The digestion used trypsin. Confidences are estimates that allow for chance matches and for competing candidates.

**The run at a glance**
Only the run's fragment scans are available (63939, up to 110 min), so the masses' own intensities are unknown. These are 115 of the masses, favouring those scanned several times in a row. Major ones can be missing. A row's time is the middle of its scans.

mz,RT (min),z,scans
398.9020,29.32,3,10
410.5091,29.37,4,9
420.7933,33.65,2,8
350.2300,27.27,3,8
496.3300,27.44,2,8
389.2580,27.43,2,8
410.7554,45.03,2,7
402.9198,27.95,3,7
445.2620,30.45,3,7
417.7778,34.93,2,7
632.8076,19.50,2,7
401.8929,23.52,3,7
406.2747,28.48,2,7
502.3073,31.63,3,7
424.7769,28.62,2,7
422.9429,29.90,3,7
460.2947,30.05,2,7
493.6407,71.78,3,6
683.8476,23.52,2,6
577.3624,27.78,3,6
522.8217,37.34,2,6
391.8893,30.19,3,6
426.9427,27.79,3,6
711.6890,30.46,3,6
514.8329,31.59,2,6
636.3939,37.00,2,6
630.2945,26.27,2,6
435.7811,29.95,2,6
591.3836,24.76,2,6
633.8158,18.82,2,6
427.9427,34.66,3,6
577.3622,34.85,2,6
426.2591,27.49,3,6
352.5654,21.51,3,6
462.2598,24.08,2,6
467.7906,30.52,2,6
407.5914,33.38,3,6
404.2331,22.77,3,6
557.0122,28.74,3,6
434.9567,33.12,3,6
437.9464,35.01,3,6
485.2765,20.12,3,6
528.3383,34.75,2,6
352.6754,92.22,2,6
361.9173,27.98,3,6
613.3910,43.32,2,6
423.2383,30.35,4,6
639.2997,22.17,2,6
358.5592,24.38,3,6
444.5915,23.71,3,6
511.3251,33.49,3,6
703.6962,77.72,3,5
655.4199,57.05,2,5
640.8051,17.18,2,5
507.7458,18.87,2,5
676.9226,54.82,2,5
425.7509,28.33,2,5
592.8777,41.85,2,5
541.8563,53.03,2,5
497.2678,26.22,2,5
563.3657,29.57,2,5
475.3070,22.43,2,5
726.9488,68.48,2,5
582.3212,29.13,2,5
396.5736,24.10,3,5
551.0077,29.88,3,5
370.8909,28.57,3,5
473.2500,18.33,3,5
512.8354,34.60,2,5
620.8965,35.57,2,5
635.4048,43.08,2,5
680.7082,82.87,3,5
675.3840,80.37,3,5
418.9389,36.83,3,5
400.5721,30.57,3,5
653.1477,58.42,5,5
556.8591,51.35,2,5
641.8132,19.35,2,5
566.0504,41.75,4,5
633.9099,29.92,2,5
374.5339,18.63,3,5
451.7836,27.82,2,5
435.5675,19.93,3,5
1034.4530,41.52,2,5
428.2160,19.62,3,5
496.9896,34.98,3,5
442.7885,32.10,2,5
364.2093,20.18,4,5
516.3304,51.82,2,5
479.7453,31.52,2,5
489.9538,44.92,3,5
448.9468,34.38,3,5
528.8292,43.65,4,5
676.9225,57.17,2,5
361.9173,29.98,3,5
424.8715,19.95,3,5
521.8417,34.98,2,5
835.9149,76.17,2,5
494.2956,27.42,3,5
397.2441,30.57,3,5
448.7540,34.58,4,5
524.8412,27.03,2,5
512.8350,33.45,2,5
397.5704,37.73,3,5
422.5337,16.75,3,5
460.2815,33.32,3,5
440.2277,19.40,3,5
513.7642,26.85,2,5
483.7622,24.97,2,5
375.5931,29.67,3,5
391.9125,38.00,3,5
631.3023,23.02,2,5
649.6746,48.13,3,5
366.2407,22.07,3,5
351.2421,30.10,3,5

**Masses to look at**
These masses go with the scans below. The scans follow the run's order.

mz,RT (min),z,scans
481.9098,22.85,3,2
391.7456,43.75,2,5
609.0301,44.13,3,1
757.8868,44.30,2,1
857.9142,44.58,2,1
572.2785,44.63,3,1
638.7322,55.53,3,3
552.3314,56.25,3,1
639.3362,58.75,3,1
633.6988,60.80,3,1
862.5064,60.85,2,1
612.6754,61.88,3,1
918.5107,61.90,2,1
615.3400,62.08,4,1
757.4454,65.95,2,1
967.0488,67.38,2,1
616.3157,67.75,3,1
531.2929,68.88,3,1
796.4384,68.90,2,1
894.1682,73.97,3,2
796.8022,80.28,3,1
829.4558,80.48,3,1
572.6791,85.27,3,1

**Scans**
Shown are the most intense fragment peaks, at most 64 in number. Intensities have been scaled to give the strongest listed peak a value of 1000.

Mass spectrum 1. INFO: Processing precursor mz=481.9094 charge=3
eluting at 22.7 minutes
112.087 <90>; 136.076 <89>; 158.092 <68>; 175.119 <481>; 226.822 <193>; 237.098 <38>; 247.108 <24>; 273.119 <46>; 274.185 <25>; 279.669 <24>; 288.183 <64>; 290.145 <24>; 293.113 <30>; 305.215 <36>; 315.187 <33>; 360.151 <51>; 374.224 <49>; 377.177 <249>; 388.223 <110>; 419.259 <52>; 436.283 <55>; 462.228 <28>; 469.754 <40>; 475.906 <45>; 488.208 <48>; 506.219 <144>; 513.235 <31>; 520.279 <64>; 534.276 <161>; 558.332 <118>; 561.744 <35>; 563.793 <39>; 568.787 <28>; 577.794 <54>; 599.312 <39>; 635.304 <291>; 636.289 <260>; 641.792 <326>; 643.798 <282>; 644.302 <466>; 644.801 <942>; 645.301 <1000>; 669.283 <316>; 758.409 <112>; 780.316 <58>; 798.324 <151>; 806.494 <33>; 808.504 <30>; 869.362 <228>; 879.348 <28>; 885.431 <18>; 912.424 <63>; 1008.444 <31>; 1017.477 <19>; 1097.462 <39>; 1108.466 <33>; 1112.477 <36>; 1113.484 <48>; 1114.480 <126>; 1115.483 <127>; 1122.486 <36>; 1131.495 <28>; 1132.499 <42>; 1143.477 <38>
Matched peaks: y1 = 175.12 | y5 = 669.28 | b8++ = 635.30 | y3 = 377.18 | y7 = 869.36 | b6++ = 534.28 | y6 = 798.32 | y4 = 506.22 | b2-NH3 = 558.33 | b4-NH3 = 758.41 | b4++ = 388.22 | R-NH3 immonium = 112.09 | Y immonium = 136.08 | y1-NH3 = 158.09 | b2++ = 288.18 | y6-H2O = 780.32 | b7++ = 577.79 | b1 = 419.26 | y3-NH3 = 360.15 | y4-H2O = 488.21 | y2-NH3 = 273.12 | p-H2O+++ = 475.91 | b5++ = 469.75 | cleaved tag = 305.22 | b3-NH3++ = 315.19 | y8-NH3 = 1008.44 | y8++ = 513.24 | b7-H2O++ = 568.79 | b2-NH3++ = 279.67 | y2 = 290.15
Match: [TMTpro]-NRAEYESDR (0.99)

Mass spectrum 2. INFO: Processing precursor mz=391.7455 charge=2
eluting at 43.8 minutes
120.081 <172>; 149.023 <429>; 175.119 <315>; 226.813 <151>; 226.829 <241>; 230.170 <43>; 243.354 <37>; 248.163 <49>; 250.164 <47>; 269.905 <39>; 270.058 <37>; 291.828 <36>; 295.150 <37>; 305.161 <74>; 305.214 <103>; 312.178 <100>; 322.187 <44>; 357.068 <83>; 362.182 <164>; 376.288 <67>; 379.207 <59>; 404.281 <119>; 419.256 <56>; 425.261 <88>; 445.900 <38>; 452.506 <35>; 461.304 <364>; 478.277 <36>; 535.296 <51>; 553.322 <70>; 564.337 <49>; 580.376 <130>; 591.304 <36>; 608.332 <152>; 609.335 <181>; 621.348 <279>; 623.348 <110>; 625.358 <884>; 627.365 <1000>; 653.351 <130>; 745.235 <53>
Matched peaks: nothing assigned
Match: unassigned

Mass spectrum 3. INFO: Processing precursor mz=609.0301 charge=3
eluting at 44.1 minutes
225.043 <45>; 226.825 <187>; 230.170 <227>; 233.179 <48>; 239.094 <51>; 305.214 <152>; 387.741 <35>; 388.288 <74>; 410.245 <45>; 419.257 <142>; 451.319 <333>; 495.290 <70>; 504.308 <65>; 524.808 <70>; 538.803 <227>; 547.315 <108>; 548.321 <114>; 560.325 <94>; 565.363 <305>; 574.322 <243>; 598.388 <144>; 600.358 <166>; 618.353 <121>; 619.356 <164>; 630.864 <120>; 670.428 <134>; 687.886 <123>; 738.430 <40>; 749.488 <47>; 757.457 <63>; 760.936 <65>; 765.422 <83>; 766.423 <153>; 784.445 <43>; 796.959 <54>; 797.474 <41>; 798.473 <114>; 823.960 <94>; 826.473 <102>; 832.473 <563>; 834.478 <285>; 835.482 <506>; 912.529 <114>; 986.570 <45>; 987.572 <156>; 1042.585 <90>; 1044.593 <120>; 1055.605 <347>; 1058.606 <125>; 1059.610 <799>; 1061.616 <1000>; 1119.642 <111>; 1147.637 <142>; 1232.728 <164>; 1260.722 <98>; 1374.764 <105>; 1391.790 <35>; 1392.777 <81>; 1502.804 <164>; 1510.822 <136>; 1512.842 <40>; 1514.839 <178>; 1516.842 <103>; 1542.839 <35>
Matched peaks: y1 = 451.32 | y2 = 565.36 | b8++ = 574.32 | b7++ = 538.80 | a9 = 1232.73 | cleaved tag = 305.21 | b8 = 1147.64 | b10++ = 687.89 | b9++ = 630.86 | a8 = 1119.64 | b10 = 1374.76 | b9 = 1260.72 | b6++ = 495.29 | b4-NH3 = 757.46 | y4 = 749.49 | y5-NH3++ = 410.25 | b4++ = 387.74
Match: [TMTpro]-IRAESQSAINK[TMTpro] (0.99)

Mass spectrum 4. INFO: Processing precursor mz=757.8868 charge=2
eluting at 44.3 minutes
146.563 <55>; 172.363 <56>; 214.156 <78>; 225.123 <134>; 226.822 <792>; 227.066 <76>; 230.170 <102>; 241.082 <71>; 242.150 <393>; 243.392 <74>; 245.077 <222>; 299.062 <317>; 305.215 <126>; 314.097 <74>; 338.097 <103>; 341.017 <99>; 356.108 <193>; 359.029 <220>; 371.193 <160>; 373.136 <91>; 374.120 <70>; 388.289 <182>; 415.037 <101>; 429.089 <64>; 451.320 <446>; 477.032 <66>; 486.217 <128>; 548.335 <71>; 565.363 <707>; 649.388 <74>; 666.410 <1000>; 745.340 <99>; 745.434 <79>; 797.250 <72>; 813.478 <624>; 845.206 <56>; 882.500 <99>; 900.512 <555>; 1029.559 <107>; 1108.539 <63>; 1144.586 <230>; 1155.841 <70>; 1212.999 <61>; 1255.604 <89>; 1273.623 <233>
Matched peaks: y3 = 666.41 | y2 = 565.36 | y4 = 813.48 | y5 = 900.51 | y1 = 451.32 | b2 = 242.15 | y8 = 1273.62 | y7 = 1144.59 | int ED = 245.08 | int EDE-H2O = 356.11 | b3 = 371.19 | b2-NH3 = 225.12 | b4 = 486.22 | cleaved tag = 305.22 | y6 = 1029.56 | y5-H2O = 882.50 | int QED = 373.14 | y8-H2O = 1255.60 | a2 = 214.16 | int ED-H2O = 227.07 | y3-NH3 = 649.39 | y2-NH3 = 548.34 | int EDE = 374.12
Match: LQEDESFTNK[TMTpro] (0.99)

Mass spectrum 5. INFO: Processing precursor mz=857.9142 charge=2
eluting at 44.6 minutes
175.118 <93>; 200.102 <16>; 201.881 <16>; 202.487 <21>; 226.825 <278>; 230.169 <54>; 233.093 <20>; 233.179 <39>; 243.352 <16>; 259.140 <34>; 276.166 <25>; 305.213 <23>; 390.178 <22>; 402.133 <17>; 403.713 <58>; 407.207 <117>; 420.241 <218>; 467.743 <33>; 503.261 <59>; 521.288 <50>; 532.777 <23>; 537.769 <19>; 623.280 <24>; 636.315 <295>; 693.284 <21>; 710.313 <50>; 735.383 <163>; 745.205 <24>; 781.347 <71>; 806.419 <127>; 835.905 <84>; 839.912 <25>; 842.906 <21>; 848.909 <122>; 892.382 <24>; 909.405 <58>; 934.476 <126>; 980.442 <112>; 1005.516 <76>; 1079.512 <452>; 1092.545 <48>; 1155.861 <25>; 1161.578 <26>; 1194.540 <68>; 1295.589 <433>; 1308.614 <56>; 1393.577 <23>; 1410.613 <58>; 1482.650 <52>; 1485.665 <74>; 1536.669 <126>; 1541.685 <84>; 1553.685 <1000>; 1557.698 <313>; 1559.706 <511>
Matched peaks: y10 = 1079.51 | y12 = 1295.59 | b3 = 636.32 | b1 = 420.24 | b4 = 735.38 | b5 = 806.42 | b6 = 934.48 | p-H2O++ = 848.91 | y3 = 407.21 | y9 = 980.44 | y1 = 175.12 | b7 = 1005.52 | y7 = 781.35 | y11 = 1194.54 | y8 = 909.41 | b10 = 1308.61 | y6 = 710.31 | b2 = 521.29 | b8 = 1092.55 | y2-NH3 = 259.14 | b9-H2O = 1161.58 | y2 = 276.17 | y8-NH3 = 892.38 | y5 = 623.28 | cleaved tag = 305.21 | y3-NH3 = 390.18 | y6-NH3 = 693.28 | int MT = 233.09 | int AQ = 200.10
Match: [TMTpro]-DTDVAQASSEMTR (0.99)

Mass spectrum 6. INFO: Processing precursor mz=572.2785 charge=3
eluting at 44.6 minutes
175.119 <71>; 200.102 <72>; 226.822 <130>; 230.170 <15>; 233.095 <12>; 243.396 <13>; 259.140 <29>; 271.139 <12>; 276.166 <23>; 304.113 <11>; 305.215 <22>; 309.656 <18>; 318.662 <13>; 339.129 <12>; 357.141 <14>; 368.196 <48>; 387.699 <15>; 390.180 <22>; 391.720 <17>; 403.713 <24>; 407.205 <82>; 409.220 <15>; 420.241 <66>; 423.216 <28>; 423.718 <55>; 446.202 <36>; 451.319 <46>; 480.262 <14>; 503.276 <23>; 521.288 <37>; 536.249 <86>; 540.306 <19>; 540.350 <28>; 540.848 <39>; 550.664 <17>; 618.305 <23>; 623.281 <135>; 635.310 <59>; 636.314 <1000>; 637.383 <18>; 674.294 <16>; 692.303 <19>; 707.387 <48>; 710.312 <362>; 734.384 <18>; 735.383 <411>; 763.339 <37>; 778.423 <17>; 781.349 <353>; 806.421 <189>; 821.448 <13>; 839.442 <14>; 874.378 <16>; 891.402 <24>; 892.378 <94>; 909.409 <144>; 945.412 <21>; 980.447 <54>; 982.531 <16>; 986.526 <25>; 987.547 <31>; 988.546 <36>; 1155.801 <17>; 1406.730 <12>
The same neutral mass as scan 5, in a different charge state and at about the same time. The peaks in common include scan 5's y1, y2, y3, y5, y6, y7, y8 and y9.
Matched peaks: b3 = 636.31 | b4 = 735.38 | y6 = 710.31 | y7 = 781.35 | b5 = 806.42 | y8 = 909.41 | y5 = 623.28 | y8-NH3 = 892.38 | y4 = 536.25 | y3 = 407.21 | int AQ = 200.10 | y1 = 175.12 | b1 = 420.24 | y9 = 980.45 | a4 = 707.39 | b2 = 521.29 | y7-H2O = 763.34 | y8-H2O++ = 446.20 | y2-NH3 = 259.14 | y8-H2O = 891.40 | b2-H2O = 503.28 | y2 = 276.17 | b3-H2O = 618.31 | y3-NH3 = 390.18 | cleaved tag = 305.22 | y6-H2O = 692.30 | a5 = 778.42 | int AQA = 271.14 | int MT = 233.10 | int SSE = 304.11
Match: [TMTpro]-DTDVAQASSEMTR (0.99)

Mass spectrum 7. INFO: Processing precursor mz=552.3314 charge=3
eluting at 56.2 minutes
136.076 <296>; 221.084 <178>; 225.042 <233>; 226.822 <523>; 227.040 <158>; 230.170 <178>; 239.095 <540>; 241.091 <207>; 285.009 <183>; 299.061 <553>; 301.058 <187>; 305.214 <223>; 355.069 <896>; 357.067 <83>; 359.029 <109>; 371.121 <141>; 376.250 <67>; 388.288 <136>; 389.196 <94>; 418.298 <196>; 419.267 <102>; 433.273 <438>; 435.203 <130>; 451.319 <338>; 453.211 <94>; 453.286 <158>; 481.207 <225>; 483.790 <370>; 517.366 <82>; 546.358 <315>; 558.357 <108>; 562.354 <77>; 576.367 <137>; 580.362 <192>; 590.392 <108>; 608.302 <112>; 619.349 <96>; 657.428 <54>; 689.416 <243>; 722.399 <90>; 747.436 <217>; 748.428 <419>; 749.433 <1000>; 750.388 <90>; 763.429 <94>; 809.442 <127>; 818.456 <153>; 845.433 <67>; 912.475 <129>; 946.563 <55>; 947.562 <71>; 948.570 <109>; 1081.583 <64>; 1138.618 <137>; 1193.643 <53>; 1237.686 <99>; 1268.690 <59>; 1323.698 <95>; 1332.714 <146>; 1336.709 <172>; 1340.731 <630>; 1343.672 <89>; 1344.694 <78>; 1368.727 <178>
Matched peaks: y5++ = 483.79 | b4 = 689.42 | cleaved tag = 305.21 | b1 = 418.30 | b5 = 818.46 | y7 = 1138.62 | y2-NH3 = 590.39 | y4++ = 419.27 | y8 = 1237.69 | y8++ = 619.35 | b2 = 517.37
Match: [TMTpro]-LVGDEVMK[TMTpro]R (0.90)

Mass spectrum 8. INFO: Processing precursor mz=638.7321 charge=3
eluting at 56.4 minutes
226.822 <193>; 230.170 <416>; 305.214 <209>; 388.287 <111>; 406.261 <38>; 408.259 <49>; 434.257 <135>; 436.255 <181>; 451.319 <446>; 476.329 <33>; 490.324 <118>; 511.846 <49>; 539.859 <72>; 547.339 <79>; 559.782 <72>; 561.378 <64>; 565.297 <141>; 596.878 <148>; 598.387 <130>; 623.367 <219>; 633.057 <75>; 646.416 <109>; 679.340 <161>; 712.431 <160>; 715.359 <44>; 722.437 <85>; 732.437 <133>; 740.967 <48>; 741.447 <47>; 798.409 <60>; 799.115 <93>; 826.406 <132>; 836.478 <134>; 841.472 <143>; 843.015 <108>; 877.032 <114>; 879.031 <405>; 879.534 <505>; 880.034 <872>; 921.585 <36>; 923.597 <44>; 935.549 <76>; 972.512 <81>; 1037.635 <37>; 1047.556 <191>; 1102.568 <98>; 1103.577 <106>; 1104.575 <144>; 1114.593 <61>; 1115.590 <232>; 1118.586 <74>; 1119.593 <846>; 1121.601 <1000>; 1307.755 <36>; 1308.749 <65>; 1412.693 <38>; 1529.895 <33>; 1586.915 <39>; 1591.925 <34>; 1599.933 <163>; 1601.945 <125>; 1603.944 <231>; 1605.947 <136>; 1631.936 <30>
Matched peaks: y1 = 451.32 | y3 = 623.37 | cleaved tag = 305.21 | b5++ = 596.88 | b1 = 434.26 | y5 = 836.48 | b8++ = 732.44 | b3++ = 490.32 | b6++ = 646.42 | y4 = 722.44 | b2 = 547.34 | y6 = 935.55 | p-NH3+++ = 633.06 | b4++ = 539.86 | y8++ = 740.97 | a1 = 406.26
Match: [TMTpro]-EIK[TMTpro]VNVGDK[TMTpro] (0.50); or [TMTpro]-ELK[TMTpro]VNVGDK[TMTpro] (0.50)
The sequence fits with Ile and with Leu.

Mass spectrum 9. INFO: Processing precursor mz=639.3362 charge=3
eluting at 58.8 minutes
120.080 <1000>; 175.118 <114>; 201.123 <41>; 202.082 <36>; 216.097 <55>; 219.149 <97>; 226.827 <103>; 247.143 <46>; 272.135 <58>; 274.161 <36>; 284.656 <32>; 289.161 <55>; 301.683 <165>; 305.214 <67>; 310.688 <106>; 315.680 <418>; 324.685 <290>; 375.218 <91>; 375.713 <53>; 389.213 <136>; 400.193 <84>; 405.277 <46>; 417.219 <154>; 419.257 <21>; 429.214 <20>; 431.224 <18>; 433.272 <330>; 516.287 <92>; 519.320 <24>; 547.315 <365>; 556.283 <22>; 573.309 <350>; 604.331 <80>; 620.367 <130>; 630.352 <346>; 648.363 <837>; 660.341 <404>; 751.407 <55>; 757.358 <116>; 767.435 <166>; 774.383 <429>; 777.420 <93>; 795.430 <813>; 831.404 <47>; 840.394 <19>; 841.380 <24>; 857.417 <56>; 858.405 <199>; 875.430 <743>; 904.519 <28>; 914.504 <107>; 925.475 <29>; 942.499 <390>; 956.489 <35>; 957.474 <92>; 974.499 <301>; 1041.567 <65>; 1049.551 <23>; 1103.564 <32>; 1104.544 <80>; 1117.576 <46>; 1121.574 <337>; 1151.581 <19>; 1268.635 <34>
Matched peaks: F immonium = 120.08 | b3 = 648.36 | b4 = 795.43 | y8 = 875.43 | y7 = 774.38 | y6 = 660.34 | b5 = 942.50 | b2 = 547.32 | y5 = 573.31 | b3-H2O = 630.35 | y10 = 1121.57 | b1 = 433.27 | y9 = 974.50 | y8-NH3 = 858.41 | a4 = 767.44 | y3 = 417.22 | a3 = 620.37 | y7-NH3 = 757.36 | y1 = 175.12 | a5 = 914.50 | int FV-CO = 219.15 | b4-H2O = 777.42 | y9-NH3 = 957.47 | y4 = 516.29 | y3-NH3 = 400.19 | y10-NH3 = 1104.54 | cleaved tag = 305.21 | b6 = 1041.57 | y2-NH3 = 272.14 | y8-H2O = 857.42 | y2 = 289.16 | int NT = 216.10 | a1 = 405.28 | int FV = 247.14 | int VT = 201.12 | int NS = 202.08 | y9-H2O = 956.49 | y11 = 1268.64 | y10-H2O = 1103.56 | b5-NH3 = 925.48 | a2 = 519.32 | y5-NH3 = 556.28 | y8-H2O++ = 429.21
Match: [TMTpro]-QNTFFVTNSGVQNR (0.99)

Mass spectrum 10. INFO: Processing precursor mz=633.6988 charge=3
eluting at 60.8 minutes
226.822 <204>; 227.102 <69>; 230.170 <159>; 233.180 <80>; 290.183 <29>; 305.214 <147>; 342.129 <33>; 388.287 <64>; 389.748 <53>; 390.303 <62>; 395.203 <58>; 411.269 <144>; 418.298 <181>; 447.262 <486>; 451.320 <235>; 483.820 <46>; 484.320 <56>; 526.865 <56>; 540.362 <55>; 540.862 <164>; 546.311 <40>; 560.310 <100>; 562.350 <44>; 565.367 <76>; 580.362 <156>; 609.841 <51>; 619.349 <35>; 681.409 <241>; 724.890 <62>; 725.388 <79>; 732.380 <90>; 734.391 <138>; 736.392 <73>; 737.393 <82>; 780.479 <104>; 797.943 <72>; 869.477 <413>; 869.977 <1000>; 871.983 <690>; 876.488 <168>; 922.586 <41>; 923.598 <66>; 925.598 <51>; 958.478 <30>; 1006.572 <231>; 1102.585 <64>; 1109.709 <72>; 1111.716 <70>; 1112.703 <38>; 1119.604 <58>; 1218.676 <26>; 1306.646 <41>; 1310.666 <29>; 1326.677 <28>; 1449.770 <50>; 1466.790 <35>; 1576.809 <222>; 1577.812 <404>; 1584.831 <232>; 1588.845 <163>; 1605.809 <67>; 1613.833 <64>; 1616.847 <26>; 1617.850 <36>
Matched peaks: b5++ = 447.26 | y3 = 681.41 | y1 = 451.32 | y6 = 1006.57 | b1 = 418.30 | b5-NH3 = 876.49 | y2 = 580.36 | cleaved tag = 305.21 | y4 = 780.48 | b7++ = 560.31 | b10++ iso1 = 725.39 | b2 = 565.37 | b7-NH3 = 1102.59 | b10++ = 724.89 | a1 = 390.30 | b7 = 1119.60 | b4++ = 389.75 | b8++ = 609.84 | y2-H2O = 562.35 | int DPE = 342.13 | b8 = 1218.68
Match: [TMTpro]-LFGRDPEVTEK[TMTpro] (0.99)

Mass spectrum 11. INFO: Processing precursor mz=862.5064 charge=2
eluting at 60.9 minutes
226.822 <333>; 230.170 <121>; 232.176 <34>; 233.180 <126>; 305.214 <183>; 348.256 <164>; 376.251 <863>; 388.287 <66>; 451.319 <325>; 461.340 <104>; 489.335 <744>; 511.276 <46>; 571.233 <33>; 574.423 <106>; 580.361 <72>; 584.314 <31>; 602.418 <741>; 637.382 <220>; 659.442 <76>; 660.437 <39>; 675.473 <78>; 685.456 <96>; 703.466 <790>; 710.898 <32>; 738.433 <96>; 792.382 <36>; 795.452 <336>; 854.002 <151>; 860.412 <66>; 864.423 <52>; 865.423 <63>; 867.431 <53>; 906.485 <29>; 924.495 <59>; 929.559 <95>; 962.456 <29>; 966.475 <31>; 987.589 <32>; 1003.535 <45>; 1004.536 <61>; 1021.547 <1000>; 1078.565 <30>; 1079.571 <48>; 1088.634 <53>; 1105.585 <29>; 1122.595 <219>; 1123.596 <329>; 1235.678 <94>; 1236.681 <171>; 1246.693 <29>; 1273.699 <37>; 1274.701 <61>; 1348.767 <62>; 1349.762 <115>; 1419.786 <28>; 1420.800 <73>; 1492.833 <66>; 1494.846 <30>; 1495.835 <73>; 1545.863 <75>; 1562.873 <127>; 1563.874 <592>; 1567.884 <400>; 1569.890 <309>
Matched peaks: y7 = 1021.55 | b1 = 376.25 | b4 = 703.47 | b2 = 489.34 | b3 = 602.42 | y5 = 795.45 | y1 = 451.32 | y3 = 637.38 | y8 = 1122.60 | cleaved tag = 305.21 | a1 = 348.26 | a3 = 574.42 | a2 = 461.34 | y4 = 738.43 | b4-H2O = 685.46 | b6 = 929.56 | y9 = 1235.68 | a4 = 675.47 | y2 = 580.36 | y10 = 1348.77 | y6 = 924.50 | y7++ = 511.28 | y7-H2O = 1003.54 | b10 = 1273.70 | int PEGTGE = 571.23 | y6-H2O = 906.49
Match: [TMTpro]-ALLTPEGTGEK[TMTpro] (0.99)

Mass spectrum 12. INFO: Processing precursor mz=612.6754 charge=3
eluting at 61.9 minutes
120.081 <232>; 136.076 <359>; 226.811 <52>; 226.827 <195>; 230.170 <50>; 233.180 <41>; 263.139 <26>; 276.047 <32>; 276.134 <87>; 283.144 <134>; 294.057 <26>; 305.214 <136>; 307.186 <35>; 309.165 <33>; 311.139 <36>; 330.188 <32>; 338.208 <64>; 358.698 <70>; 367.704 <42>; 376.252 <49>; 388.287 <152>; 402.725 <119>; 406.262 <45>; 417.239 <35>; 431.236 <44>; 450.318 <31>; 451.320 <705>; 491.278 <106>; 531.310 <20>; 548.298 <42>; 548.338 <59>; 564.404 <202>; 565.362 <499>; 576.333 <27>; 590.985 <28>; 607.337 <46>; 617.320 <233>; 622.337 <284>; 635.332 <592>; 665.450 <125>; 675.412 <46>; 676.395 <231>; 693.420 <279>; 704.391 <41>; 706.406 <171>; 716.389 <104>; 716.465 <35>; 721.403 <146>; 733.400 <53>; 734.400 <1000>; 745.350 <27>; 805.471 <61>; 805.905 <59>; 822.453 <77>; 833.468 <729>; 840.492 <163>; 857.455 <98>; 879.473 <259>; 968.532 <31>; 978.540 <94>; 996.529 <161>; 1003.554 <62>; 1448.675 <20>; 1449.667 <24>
Matched peaks: b5 = 734.40 | b6 = 833.47 | y1 = 451.32 | b4 = 635.33 | y2 = 565.36 | Y immonium = 136.08 | y3 = 693.42 | b4-H2O = 617.32 | F immonium = 120.08 | y3-NH3 = 676.40 | a5 = 706.41 | y4 = 840.49 | b7 = 996.53 | cleaved tag = 305.21 | int YF-CO = 283.14 | b2 = 491.28 | b5-H2O = 716.39 | int FQ = 276.13 | y5 = 1003.55 | a6 = 805.47 | y2-NH3 = 548.34 | b1 = 376.25 | a4 = 607.34 | y3-H2O = 675.41 | b3 = 548.30 | int YF = 311.14 | a7 = 968.53 | int VY = 263.14
Match: [TMTpro]-ADGSVVYFQNK[TMTpro] (0.99)

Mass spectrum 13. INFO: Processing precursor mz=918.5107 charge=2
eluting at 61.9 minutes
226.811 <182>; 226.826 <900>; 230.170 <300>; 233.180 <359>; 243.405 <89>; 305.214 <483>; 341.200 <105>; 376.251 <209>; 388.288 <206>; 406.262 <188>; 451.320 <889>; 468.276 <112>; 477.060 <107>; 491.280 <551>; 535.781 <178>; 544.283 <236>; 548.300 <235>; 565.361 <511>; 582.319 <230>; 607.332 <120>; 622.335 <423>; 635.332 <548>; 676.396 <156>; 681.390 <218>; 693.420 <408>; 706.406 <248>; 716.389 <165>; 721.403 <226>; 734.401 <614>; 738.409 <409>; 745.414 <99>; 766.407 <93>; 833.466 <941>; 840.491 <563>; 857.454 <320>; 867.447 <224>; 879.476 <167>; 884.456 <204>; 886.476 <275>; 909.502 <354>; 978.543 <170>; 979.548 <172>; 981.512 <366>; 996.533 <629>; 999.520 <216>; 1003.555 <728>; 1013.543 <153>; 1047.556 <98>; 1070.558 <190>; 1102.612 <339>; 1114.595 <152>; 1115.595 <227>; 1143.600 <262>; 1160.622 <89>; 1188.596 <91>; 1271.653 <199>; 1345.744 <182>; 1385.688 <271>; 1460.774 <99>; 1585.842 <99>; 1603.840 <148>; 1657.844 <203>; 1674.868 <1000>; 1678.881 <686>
The same neutral mass as scan 12, at another charge and at about the same time. Recurring here: that scan's b5, b6, b7, y1, y2, y3, y4 and y5.
Matched peaks: b6 = 833.47 | y1 = 451.32 | y5 = 1003.56 | b7 = 996.53 | b5 = 734.40 | y4 = 840.49 | b2 = 491.28 | b4 = 635.33 | y2 = 565.36 | cleaved tag = 305.21 | y3 = 693.42 | p-H2O++ = 909.50 | y6 = 1102.61 | b10 = 1385.69 | b8 = 1143.60 | a5 = 706.41 | b3 = 548.30 | b1 = 376.25 | b9 = 1271.65 | y9 = 1345.74 | b5-H2O = 716.39 | y3-NH3 = 676.40 | y10 = 1460.77
Match: [TMTpro]-ADGSVVYFQNK[TMTpro] (0.99)

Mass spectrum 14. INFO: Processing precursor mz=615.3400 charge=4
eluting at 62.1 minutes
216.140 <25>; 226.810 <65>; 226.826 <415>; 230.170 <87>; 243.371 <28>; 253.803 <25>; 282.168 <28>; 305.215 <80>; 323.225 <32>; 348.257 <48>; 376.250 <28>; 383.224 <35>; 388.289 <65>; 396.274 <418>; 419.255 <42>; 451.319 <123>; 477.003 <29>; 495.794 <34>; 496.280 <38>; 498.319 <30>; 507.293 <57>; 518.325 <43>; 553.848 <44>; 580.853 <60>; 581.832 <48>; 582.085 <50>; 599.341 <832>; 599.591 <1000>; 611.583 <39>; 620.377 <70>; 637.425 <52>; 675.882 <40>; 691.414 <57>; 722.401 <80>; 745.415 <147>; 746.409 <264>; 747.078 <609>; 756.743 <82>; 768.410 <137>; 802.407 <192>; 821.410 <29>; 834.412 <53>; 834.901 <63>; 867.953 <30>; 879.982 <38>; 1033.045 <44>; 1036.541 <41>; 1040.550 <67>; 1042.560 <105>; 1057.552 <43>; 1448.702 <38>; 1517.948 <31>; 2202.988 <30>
Matched peaks: p-CH4SO++++ iso1 = 599.59 | p-CH4SO++++ = 599.34 | y4++ = 396.27 | y10-NH3++ = 745.42 | cleaved tag = 305.22 | b3 = 620.38 | b4 = 691.41 | b2 = 507.29 | b12++ = 834.41 | a1 = 348.26 | y7++ = 553.85 | y15-H2O++ = 1033.05 | y9++ = 675.88 | b1 = 376.25
Match: [TMTpro]-AMLANM[Oxidation]RDELSDALK[TMTpro]R (0.90)

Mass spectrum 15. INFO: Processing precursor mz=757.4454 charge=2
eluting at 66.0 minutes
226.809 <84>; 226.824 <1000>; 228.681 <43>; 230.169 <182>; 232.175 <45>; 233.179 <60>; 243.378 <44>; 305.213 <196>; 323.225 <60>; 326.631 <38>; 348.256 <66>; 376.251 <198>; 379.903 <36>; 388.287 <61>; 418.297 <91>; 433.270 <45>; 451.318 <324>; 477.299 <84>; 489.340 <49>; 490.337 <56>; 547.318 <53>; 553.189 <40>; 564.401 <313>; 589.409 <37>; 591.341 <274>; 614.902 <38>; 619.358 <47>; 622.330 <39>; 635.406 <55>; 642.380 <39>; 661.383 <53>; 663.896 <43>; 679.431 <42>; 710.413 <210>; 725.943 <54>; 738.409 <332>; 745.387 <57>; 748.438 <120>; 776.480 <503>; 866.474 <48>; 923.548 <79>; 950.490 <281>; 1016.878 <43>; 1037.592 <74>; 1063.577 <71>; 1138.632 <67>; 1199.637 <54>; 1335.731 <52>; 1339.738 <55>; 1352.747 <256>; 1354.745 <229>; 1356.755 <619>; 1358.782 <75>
Matched peaks: y4 = 776.48 | b4 = 738.41 | y1 = 451.32 | y2 = 564.40 | b6 = 950.49 | b3 = 591.34 | a4 = 710.41 | b1 = 376.25 | cleaved tag = 305.21 | p-H2O++ = 748.44 | b2 = 477.30 | y5 = 923.55 | y6 = 1037.59 | b7 = 1063.58 | y7 = 1138.63 | a1 = 348.26 | y3 = 679.43
Match: [TMTpro]-ATNFPDLK[TMTpro] (0.99)

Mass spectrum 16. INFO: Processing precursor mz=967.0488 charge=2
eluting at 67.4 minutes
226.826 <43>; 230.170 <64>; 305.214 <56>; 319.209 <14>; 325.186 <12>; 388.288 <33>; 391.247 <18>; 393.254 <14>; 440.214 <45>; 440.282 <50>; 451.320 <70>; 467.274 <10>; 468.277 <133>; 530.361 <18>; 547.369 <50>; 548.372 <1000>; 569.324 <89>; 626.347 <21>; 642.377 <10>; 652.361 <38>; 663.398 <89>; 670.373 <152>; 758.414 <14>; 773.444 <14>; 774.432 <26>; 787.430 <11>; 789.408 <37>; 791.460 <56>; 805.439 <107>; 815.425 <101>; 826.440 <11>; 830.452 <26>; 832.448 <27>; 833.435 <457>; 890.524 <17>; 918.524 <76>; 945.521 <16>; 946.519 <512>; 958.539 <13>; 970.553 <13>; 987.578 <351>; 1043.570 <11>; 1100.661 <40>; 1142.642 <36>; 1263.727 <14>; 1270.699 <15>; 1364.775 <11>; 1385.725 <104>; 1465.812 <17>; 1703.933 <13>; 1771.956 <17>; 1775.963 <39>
Matched peaks: y2 = 548.37 | b5 = 946.52 | b4 = 833.44 | y6 = 987.58 | b3 = 670.37 | b1 = 468.28 | a4 = 805.44 | b9 = 1385.73 | b4-H2O = 815.43 | b2 = 569.32 | y3 = 663.40 | a5 = 918.52 | y1 = 451.32 | y4 = 791.46 | cleaved tag = 305.21 | a1 = 440.28 | int PVQD = 440.21 | y7 = 1100.66 | b3-H2O = 652.36 | b7 = 1142.64 | y4-NH3 = 774.43 | y2-H2O = 530.36 | y5 = 890.52 | y10 = 1465.81 | b8 = 1270.70 | y8 = 1263.73 | y4-H2O = 773.44 | p-NH3++ = 958.54 | y6-NH3 = 970.55 | int PVQ = 325.19 | b6 = 1043.57 | y9 = 1364.78 | a3 = 642.38
Match: [TMTpro]-YTTYIPVQDPK[TMTpro] (0.99)

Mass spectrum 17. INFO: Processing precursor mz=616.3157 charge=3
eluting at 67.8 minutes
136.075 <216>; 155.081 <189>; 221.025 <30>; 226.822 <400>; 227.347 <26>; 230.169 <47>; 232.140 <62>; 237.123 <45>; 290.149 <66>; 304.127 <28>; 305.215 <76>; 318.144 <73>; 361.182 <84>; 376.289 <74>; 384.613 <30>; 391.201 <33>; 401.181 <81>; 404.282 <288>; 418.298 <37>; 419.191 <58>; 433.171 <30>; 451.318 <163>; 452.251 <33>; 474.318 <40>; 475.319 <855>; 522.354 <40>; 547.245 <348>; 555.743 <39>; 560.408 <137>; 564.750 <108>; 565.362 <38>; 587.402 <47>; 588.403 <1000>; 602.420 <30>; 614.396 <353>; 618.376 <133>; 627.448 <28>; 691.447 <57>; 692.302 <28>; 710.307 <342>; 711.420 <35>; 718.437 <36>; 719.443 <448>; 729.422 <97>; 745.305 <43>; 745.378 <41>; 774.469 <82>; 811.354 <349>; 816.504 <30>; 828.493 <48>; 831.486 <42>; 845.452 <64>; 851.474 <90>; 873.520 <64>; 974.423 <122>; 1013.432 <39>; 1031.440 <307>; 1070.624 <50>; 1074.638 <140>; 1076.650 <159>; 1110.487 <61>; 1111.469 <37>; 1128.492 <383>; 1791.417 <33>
Matched peaks: b3 = 588.40 | b2 = 475.32 | b4 = 719.44 | y10 = 1128.49 | y7 = 811.35 | y5 = 547.25 | y6 = 710.31 | y9 = 1031.44 | b1 = 404.28 | Y immonium = 136.08 | int PG = 155.08 | a3 = 560.41 | y8 = 974.42 | y10++ = 564.75 | y3 = 361.18 | cleaved tag = 305.22 | a1 = 376.29 | int PGY = 318.14 | b6 = 873.52 | y2 = 232.14 | y10-H2O = 1110.49 | int PGYT = 419.19 | a4 = 691.45 | y9-H2O = 1013.43 | y10-H2O++ = 555.74 | y10-NH3 = 1111.47 | y6-H2O = 692.30
Match: [TMTpro]-VAIMPGYTYGEEGR (0.99)

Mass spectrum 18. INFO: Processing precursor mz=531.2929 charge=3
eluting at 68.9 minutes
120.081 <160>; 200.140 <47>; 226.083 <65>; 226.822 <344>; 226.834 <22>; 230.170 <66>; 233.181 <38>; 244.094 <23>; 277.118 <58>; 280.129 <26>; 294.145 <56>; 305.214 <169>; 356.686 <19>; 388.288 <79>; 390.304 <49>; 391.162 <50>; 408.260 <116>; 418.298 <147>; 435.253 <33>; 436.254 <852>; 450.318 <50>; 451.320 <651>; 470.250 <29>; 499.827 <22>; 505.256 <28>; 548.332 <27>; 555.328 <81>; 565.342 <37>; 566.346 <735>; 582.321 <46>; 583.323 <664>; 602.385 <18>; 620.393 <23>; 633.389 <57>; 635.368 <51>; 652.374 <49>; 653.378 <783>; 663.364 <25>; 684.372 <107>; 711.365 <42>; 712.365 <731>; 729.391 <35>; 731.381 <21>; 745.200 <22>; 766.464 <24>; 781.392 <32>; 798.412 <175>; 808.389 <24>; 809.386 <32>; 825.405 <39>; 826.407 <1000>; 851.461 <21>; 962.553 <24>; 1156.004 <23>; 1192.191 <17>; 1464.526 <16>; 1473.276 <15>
Matched peaks: b4 = 826.41 | b1 = 436.25 | y3 = 653.38 | y2 = 566.35 | b3 = 712.37 | b2 = 583.32 | y1 = 451.32 | a4 = 798.41 | cleaved tag = 305.21 | F immonium = 120.08 | a1 = 408.26 | a3 = 684.37 | a2 = 555.33 | int EN-H2O = 226.08 | int FE = 277.12 | y3-H2O = 635.37 | int FEN = 391.16 | b4-NH3 = 809.39 | y2-H2O = 548.33 | y4 = 766.46 | int EN = 244.09
Match: [TMTpro]-MFENLSDK[TMTpro] (0.99)

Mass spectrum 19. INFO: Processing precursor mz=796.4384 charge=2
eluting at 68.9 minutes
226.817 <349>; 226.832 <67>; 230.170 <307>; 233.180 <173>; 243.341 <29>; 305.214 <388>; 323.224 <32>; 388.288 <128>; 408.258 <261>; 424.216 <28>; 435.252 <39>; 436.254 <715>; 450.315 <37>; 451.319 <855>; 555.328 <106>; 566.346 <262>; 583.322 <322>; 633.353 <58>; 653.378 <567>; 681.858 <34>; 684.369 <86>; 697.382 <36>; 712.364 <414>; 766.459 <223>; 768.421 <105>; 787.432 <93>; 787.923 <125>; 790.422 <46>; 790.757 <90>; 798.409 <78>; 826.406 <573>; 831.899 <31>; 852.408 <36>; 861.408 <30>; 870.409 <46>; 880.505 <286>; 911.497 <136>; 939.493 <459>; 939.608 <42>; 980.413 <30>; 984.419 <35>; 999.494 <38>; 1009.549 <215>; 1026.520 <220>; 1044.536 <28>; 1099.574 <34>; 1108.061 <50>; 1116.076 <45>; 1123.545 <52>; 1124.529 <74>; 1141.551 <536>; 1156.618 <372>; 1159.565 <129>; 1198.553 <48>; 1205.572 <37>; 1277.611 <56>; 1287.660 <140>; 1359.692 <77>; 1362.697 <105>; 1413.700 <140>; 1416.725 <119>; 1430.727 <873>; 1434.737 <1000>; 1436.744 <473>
Same neutral mass as scan 18, in a different charge state and at about the same time. Recurring here: scan 18's b1, b2, b3, b4, y1, y2, y3 and y4.
Matched peaks: y1 = 451.32 | b1 = 436.25 | b4 = 826.41 | y3 = 653.38 | b7 = 1141.55 | b5 = 939.49 | b3 = 712.36 | cleaved tag = 305.21 | y7 = 1156.62 | b2 = 583.32 | y5 = 880.51 | y2 = 566.35 | a1 = 408.26 | y4 = 766.46 | b6 = 1026.52 | y6 = 1009.55 | a5 = 911.50 | p-NH3++ = 787.92 | a2 = 555.33 | p-H2O++ = 787.43 | a3 = 684.37 | a4 = 798.41 | b7-NH3 = 1124.53 | b7-H2O = 1123.55
Match: [TMTpro]-MFENLSDK[TMTpro] (0.99)

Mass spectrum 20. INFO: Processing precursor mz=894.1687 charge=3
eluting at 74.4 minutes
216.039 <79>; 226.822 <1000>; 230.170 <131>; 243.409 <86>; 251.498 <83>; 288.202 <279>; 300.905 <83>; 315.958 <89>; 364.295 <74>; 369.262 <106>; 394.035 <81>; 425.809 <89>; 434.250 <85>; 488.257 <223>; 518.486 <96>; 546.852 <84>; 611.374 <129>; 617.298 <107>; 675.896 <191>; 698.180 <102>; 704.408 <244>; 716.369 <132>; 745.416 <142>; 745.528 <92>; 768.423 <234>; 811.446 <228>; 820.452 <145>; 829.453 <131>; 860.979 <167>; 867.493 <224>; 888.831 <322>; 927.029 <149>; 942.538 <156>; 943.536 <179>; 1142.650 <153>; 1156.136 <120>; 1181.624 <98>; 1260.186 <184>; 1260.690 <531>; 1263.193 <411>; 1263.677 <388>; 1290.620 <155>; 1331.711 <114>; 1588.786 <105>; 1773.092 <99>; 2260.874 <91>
Matched peaks: b7++ = 704.41 | y7-H2O = 811.45 | y4 = 488.26 | b6++ = 675.90 | y8 iso1 = 943.54 | b10-H2O++ = 860.98 | y8 = 942.54 | y10 = 1142.65 | b9++ = 820.45 | y6 = 716.37 | y7 = 829.45 | b5++ = 611.37 | y5 = 617.30 | b1++ = 369.26 | y14 = 1588.79 | b2++ = 425.81 | b4++ = 546.85
Match: [TMTpro]-K[TMTpro]LNQEEGMTVLLVEQNAR (0.99)

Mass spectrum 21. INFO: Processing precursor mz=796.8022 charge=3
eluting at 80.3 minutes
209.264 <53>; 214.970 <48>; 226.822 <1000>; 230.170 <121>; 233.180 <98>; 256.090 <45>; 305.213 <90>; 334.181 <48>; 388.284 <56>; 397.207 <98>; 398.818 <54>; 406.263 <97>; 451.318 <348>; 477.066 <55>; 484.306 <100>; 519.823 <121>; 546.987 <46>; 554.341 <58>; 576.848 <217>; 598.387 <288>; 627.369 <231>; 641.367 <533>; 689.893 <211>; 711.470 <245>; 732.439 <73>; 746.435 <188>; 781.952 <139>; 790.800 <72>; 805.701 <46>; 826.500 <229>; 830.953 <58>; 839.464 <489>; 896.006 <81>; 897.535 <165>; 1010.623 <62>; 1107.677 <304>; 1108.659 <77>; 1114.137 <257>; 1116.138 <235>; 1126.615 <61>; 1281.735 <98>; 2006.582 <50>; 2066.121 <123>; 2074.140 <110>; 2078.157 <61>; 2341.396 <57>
Matched peaks: b6++ = 641.37 | b10++ = 839.46 | y1 = 451.32 | y7 = 1107.68 | y2 = 598.39 | y3 = 711.47 | y4 = 826.50 | b5++ = 576.85 | b7++ = 689.89 | b8++ = 746.44 | y5 = 897.54 | b9++ = 781.95 | b4++ = 519.82 | b3++ = 484.31 | int PLAD = 397.21 | b6 = 1281.74 | b1 = 406.26 | cleaved tag = 305.21 | b11++ = 896.01 | p-H2O+++ = 790.80 | y6 = 1010.62 | y7++ = 554.34 | b10-NH3++ = 830.95
Match: [TMTpro]-TK[TMTpro]EANEPLADLFK[TMTpro] (0.99)

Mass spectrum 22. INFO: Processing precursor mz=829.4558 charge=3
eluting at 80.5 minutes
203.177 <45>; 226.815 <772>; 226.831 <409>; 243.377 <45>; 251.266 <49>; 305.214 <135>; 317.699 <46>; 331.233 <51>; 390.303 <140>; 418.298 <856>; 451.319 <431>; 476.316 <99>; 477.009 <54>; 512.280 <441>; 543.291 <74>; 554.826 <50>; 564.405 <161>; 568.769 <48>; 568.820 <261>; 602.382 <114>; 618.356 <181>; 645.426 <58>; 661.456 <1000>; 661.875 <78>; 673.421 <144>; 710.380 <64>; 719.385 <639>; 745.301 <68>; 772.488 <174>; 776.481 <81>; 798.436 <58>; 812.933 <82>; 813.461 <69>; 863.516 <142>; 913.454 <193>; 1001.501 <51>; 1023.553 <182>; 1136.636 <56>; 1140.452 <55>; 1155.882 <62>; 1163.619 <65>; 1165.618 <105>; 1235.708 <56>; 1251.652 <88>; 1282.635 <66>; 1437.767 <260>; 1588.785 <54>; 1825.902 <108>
Matched peaks: y3 = 661.46 | b10++ = 719.39 | b6++ = 512.28 | y1 = 451.32 | b7++ = 568.82 | b10 = 1437.77 | b13++ = 913.45 | b6 = 1023.55 | b8++ = 618.36 | y2 = 564.41 | y5 = 863.52 | cleaved tag = 305.21 | b13 = 1825.90 | y8 = 1251.65 | y4 = 776.48 | b9++ = 661.88 | b10-H2O++ = 710.38 | b7 = 1136.64 | b8 = 1235.71 | y3++ = 331.23
Match: [TMTpro]-RLYGNDLVSDWSDPLK[TMTpro] (0.99)

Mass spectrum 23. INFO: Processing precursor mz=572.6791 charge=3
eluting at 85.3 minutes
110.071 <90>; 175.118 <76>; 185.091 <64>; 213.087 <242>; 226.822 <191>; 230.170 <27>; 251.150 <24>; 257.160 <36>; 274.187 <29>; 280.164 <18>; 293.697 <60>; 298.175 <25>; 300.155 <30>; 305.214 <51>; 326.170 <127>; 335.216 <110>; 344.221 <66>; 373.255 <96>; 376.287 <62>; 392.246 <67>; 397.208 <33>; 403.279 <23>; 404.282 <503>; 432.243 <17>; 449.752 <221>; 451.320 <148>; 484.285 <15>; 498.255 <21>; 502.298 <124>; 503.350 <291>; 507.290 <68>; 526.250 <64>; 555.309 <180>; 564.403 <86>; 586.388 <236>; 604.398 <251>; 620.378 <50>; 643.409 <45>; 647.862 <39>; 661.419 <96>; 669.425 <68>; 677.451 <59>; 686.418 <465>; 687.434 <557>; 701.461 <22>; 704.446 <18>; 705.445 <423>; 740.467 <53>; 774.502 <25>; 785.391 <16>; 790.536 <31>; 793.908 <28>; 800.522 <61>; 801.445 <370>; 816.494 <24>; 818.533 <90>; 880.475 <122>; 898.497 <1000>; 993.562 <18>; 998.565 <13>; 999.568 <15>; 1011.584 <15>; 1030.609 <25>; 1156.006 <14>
Matched peaks: y8 = 898.50 | b4-H2O = 687.43 | b1 = 404.28 | y6 = 686.42 | b4 = 705.45 | y7 = 801.45 | b2 = 503.35 | b3 = 604.40 | int PD = 213.09 | b3-H2O = 586.39 | y8++ = 449.75 | int LPD = 326.17 | y4 = 502.30 | y3 = 373.26 | b5 = 818.53 | y1 = 175.12 | int PDIAE = 526.25 | int PD-CO = 185.09 | a1 = 376.29 | b5-H2O = 800.52 | a4 = 677.45 | cleaved tag = 305.21 | y2-NH3 = 257.16 | int PDIA = 397.21 | a5 = 790.54 | int DIA = 300.16 | y2 = 274.19 | b7 = 1030.61 | y9-H2O = 993.56 | y9 = 1011.58 | y4-H2O = 484.29
Match: [TMTpro]-VVTTLPDIAEVVR (0.99)

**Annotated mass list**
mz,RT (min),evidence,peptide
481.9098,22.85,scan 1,[TMTpro]-NRAEYESDR
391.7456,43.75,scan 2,unknown
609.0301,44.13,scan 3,[TMTpro]-IRAESQSAINK[TMTpro]
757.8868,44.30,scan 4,LQEDESFTNK[TMTpro]
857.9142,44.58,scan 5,[TMTpro]-DTDVAQASSEMTR
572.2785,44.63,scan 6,[TMTpro]-DTDVAQASSEMTR
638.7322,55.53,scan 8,[TMTpro]-EIK[TMTpro]VNVGDK[TMTpro] (I or L uncertain)
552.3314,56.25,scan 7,[TMTpro]-LVGDEVMK[TMTpro]R
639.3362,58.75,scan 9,[TMTpro]-QNTFFVTNSGVQNR
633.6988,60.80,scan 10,[TMTpro]-LFGRDPEVTEK[TMTpro]
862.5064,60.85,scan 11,[TMTpro]-ALLTPEGTGEK[TMTpro]
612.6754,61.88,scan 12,[TMTpro]-ADGSVVYFQNK[TMTpro]
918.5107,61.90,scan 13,[TMTpro]-ADGSVVYFQNK[TMTpro]
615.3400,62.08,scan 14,[TMTpro]-AMLANM[Oxidation]RDELSDALK[TMTpro]R
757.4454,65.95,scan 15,[TMTpro]-ATNFPDLK[TMTpro]
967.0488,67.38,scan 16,[TMTpro]-YTTYIPVQDPK[TMTpro]
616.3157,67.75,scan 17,[TMTpro]-VAIMPGYTYGEEGR
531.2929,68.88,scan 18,[TMTpro]-MFENLSDK[TMTpro]
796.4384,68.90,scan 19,[TMTpro]-MFENLSDK[TMTpro]
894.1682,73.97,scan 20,[TMTpro]-K[TMTpro]LNQEEGMTVLLVEQNAR
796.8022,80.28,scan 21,[TMTpro]-TK[TMTpro]EANEPLADLFK[TMTpro]
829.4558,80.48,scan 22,[TMTpro]-RLYGNDLVSDWSDPLK[TMTpro]
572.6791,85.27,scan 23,[TMTpro]-VVTTLPDIAEVVR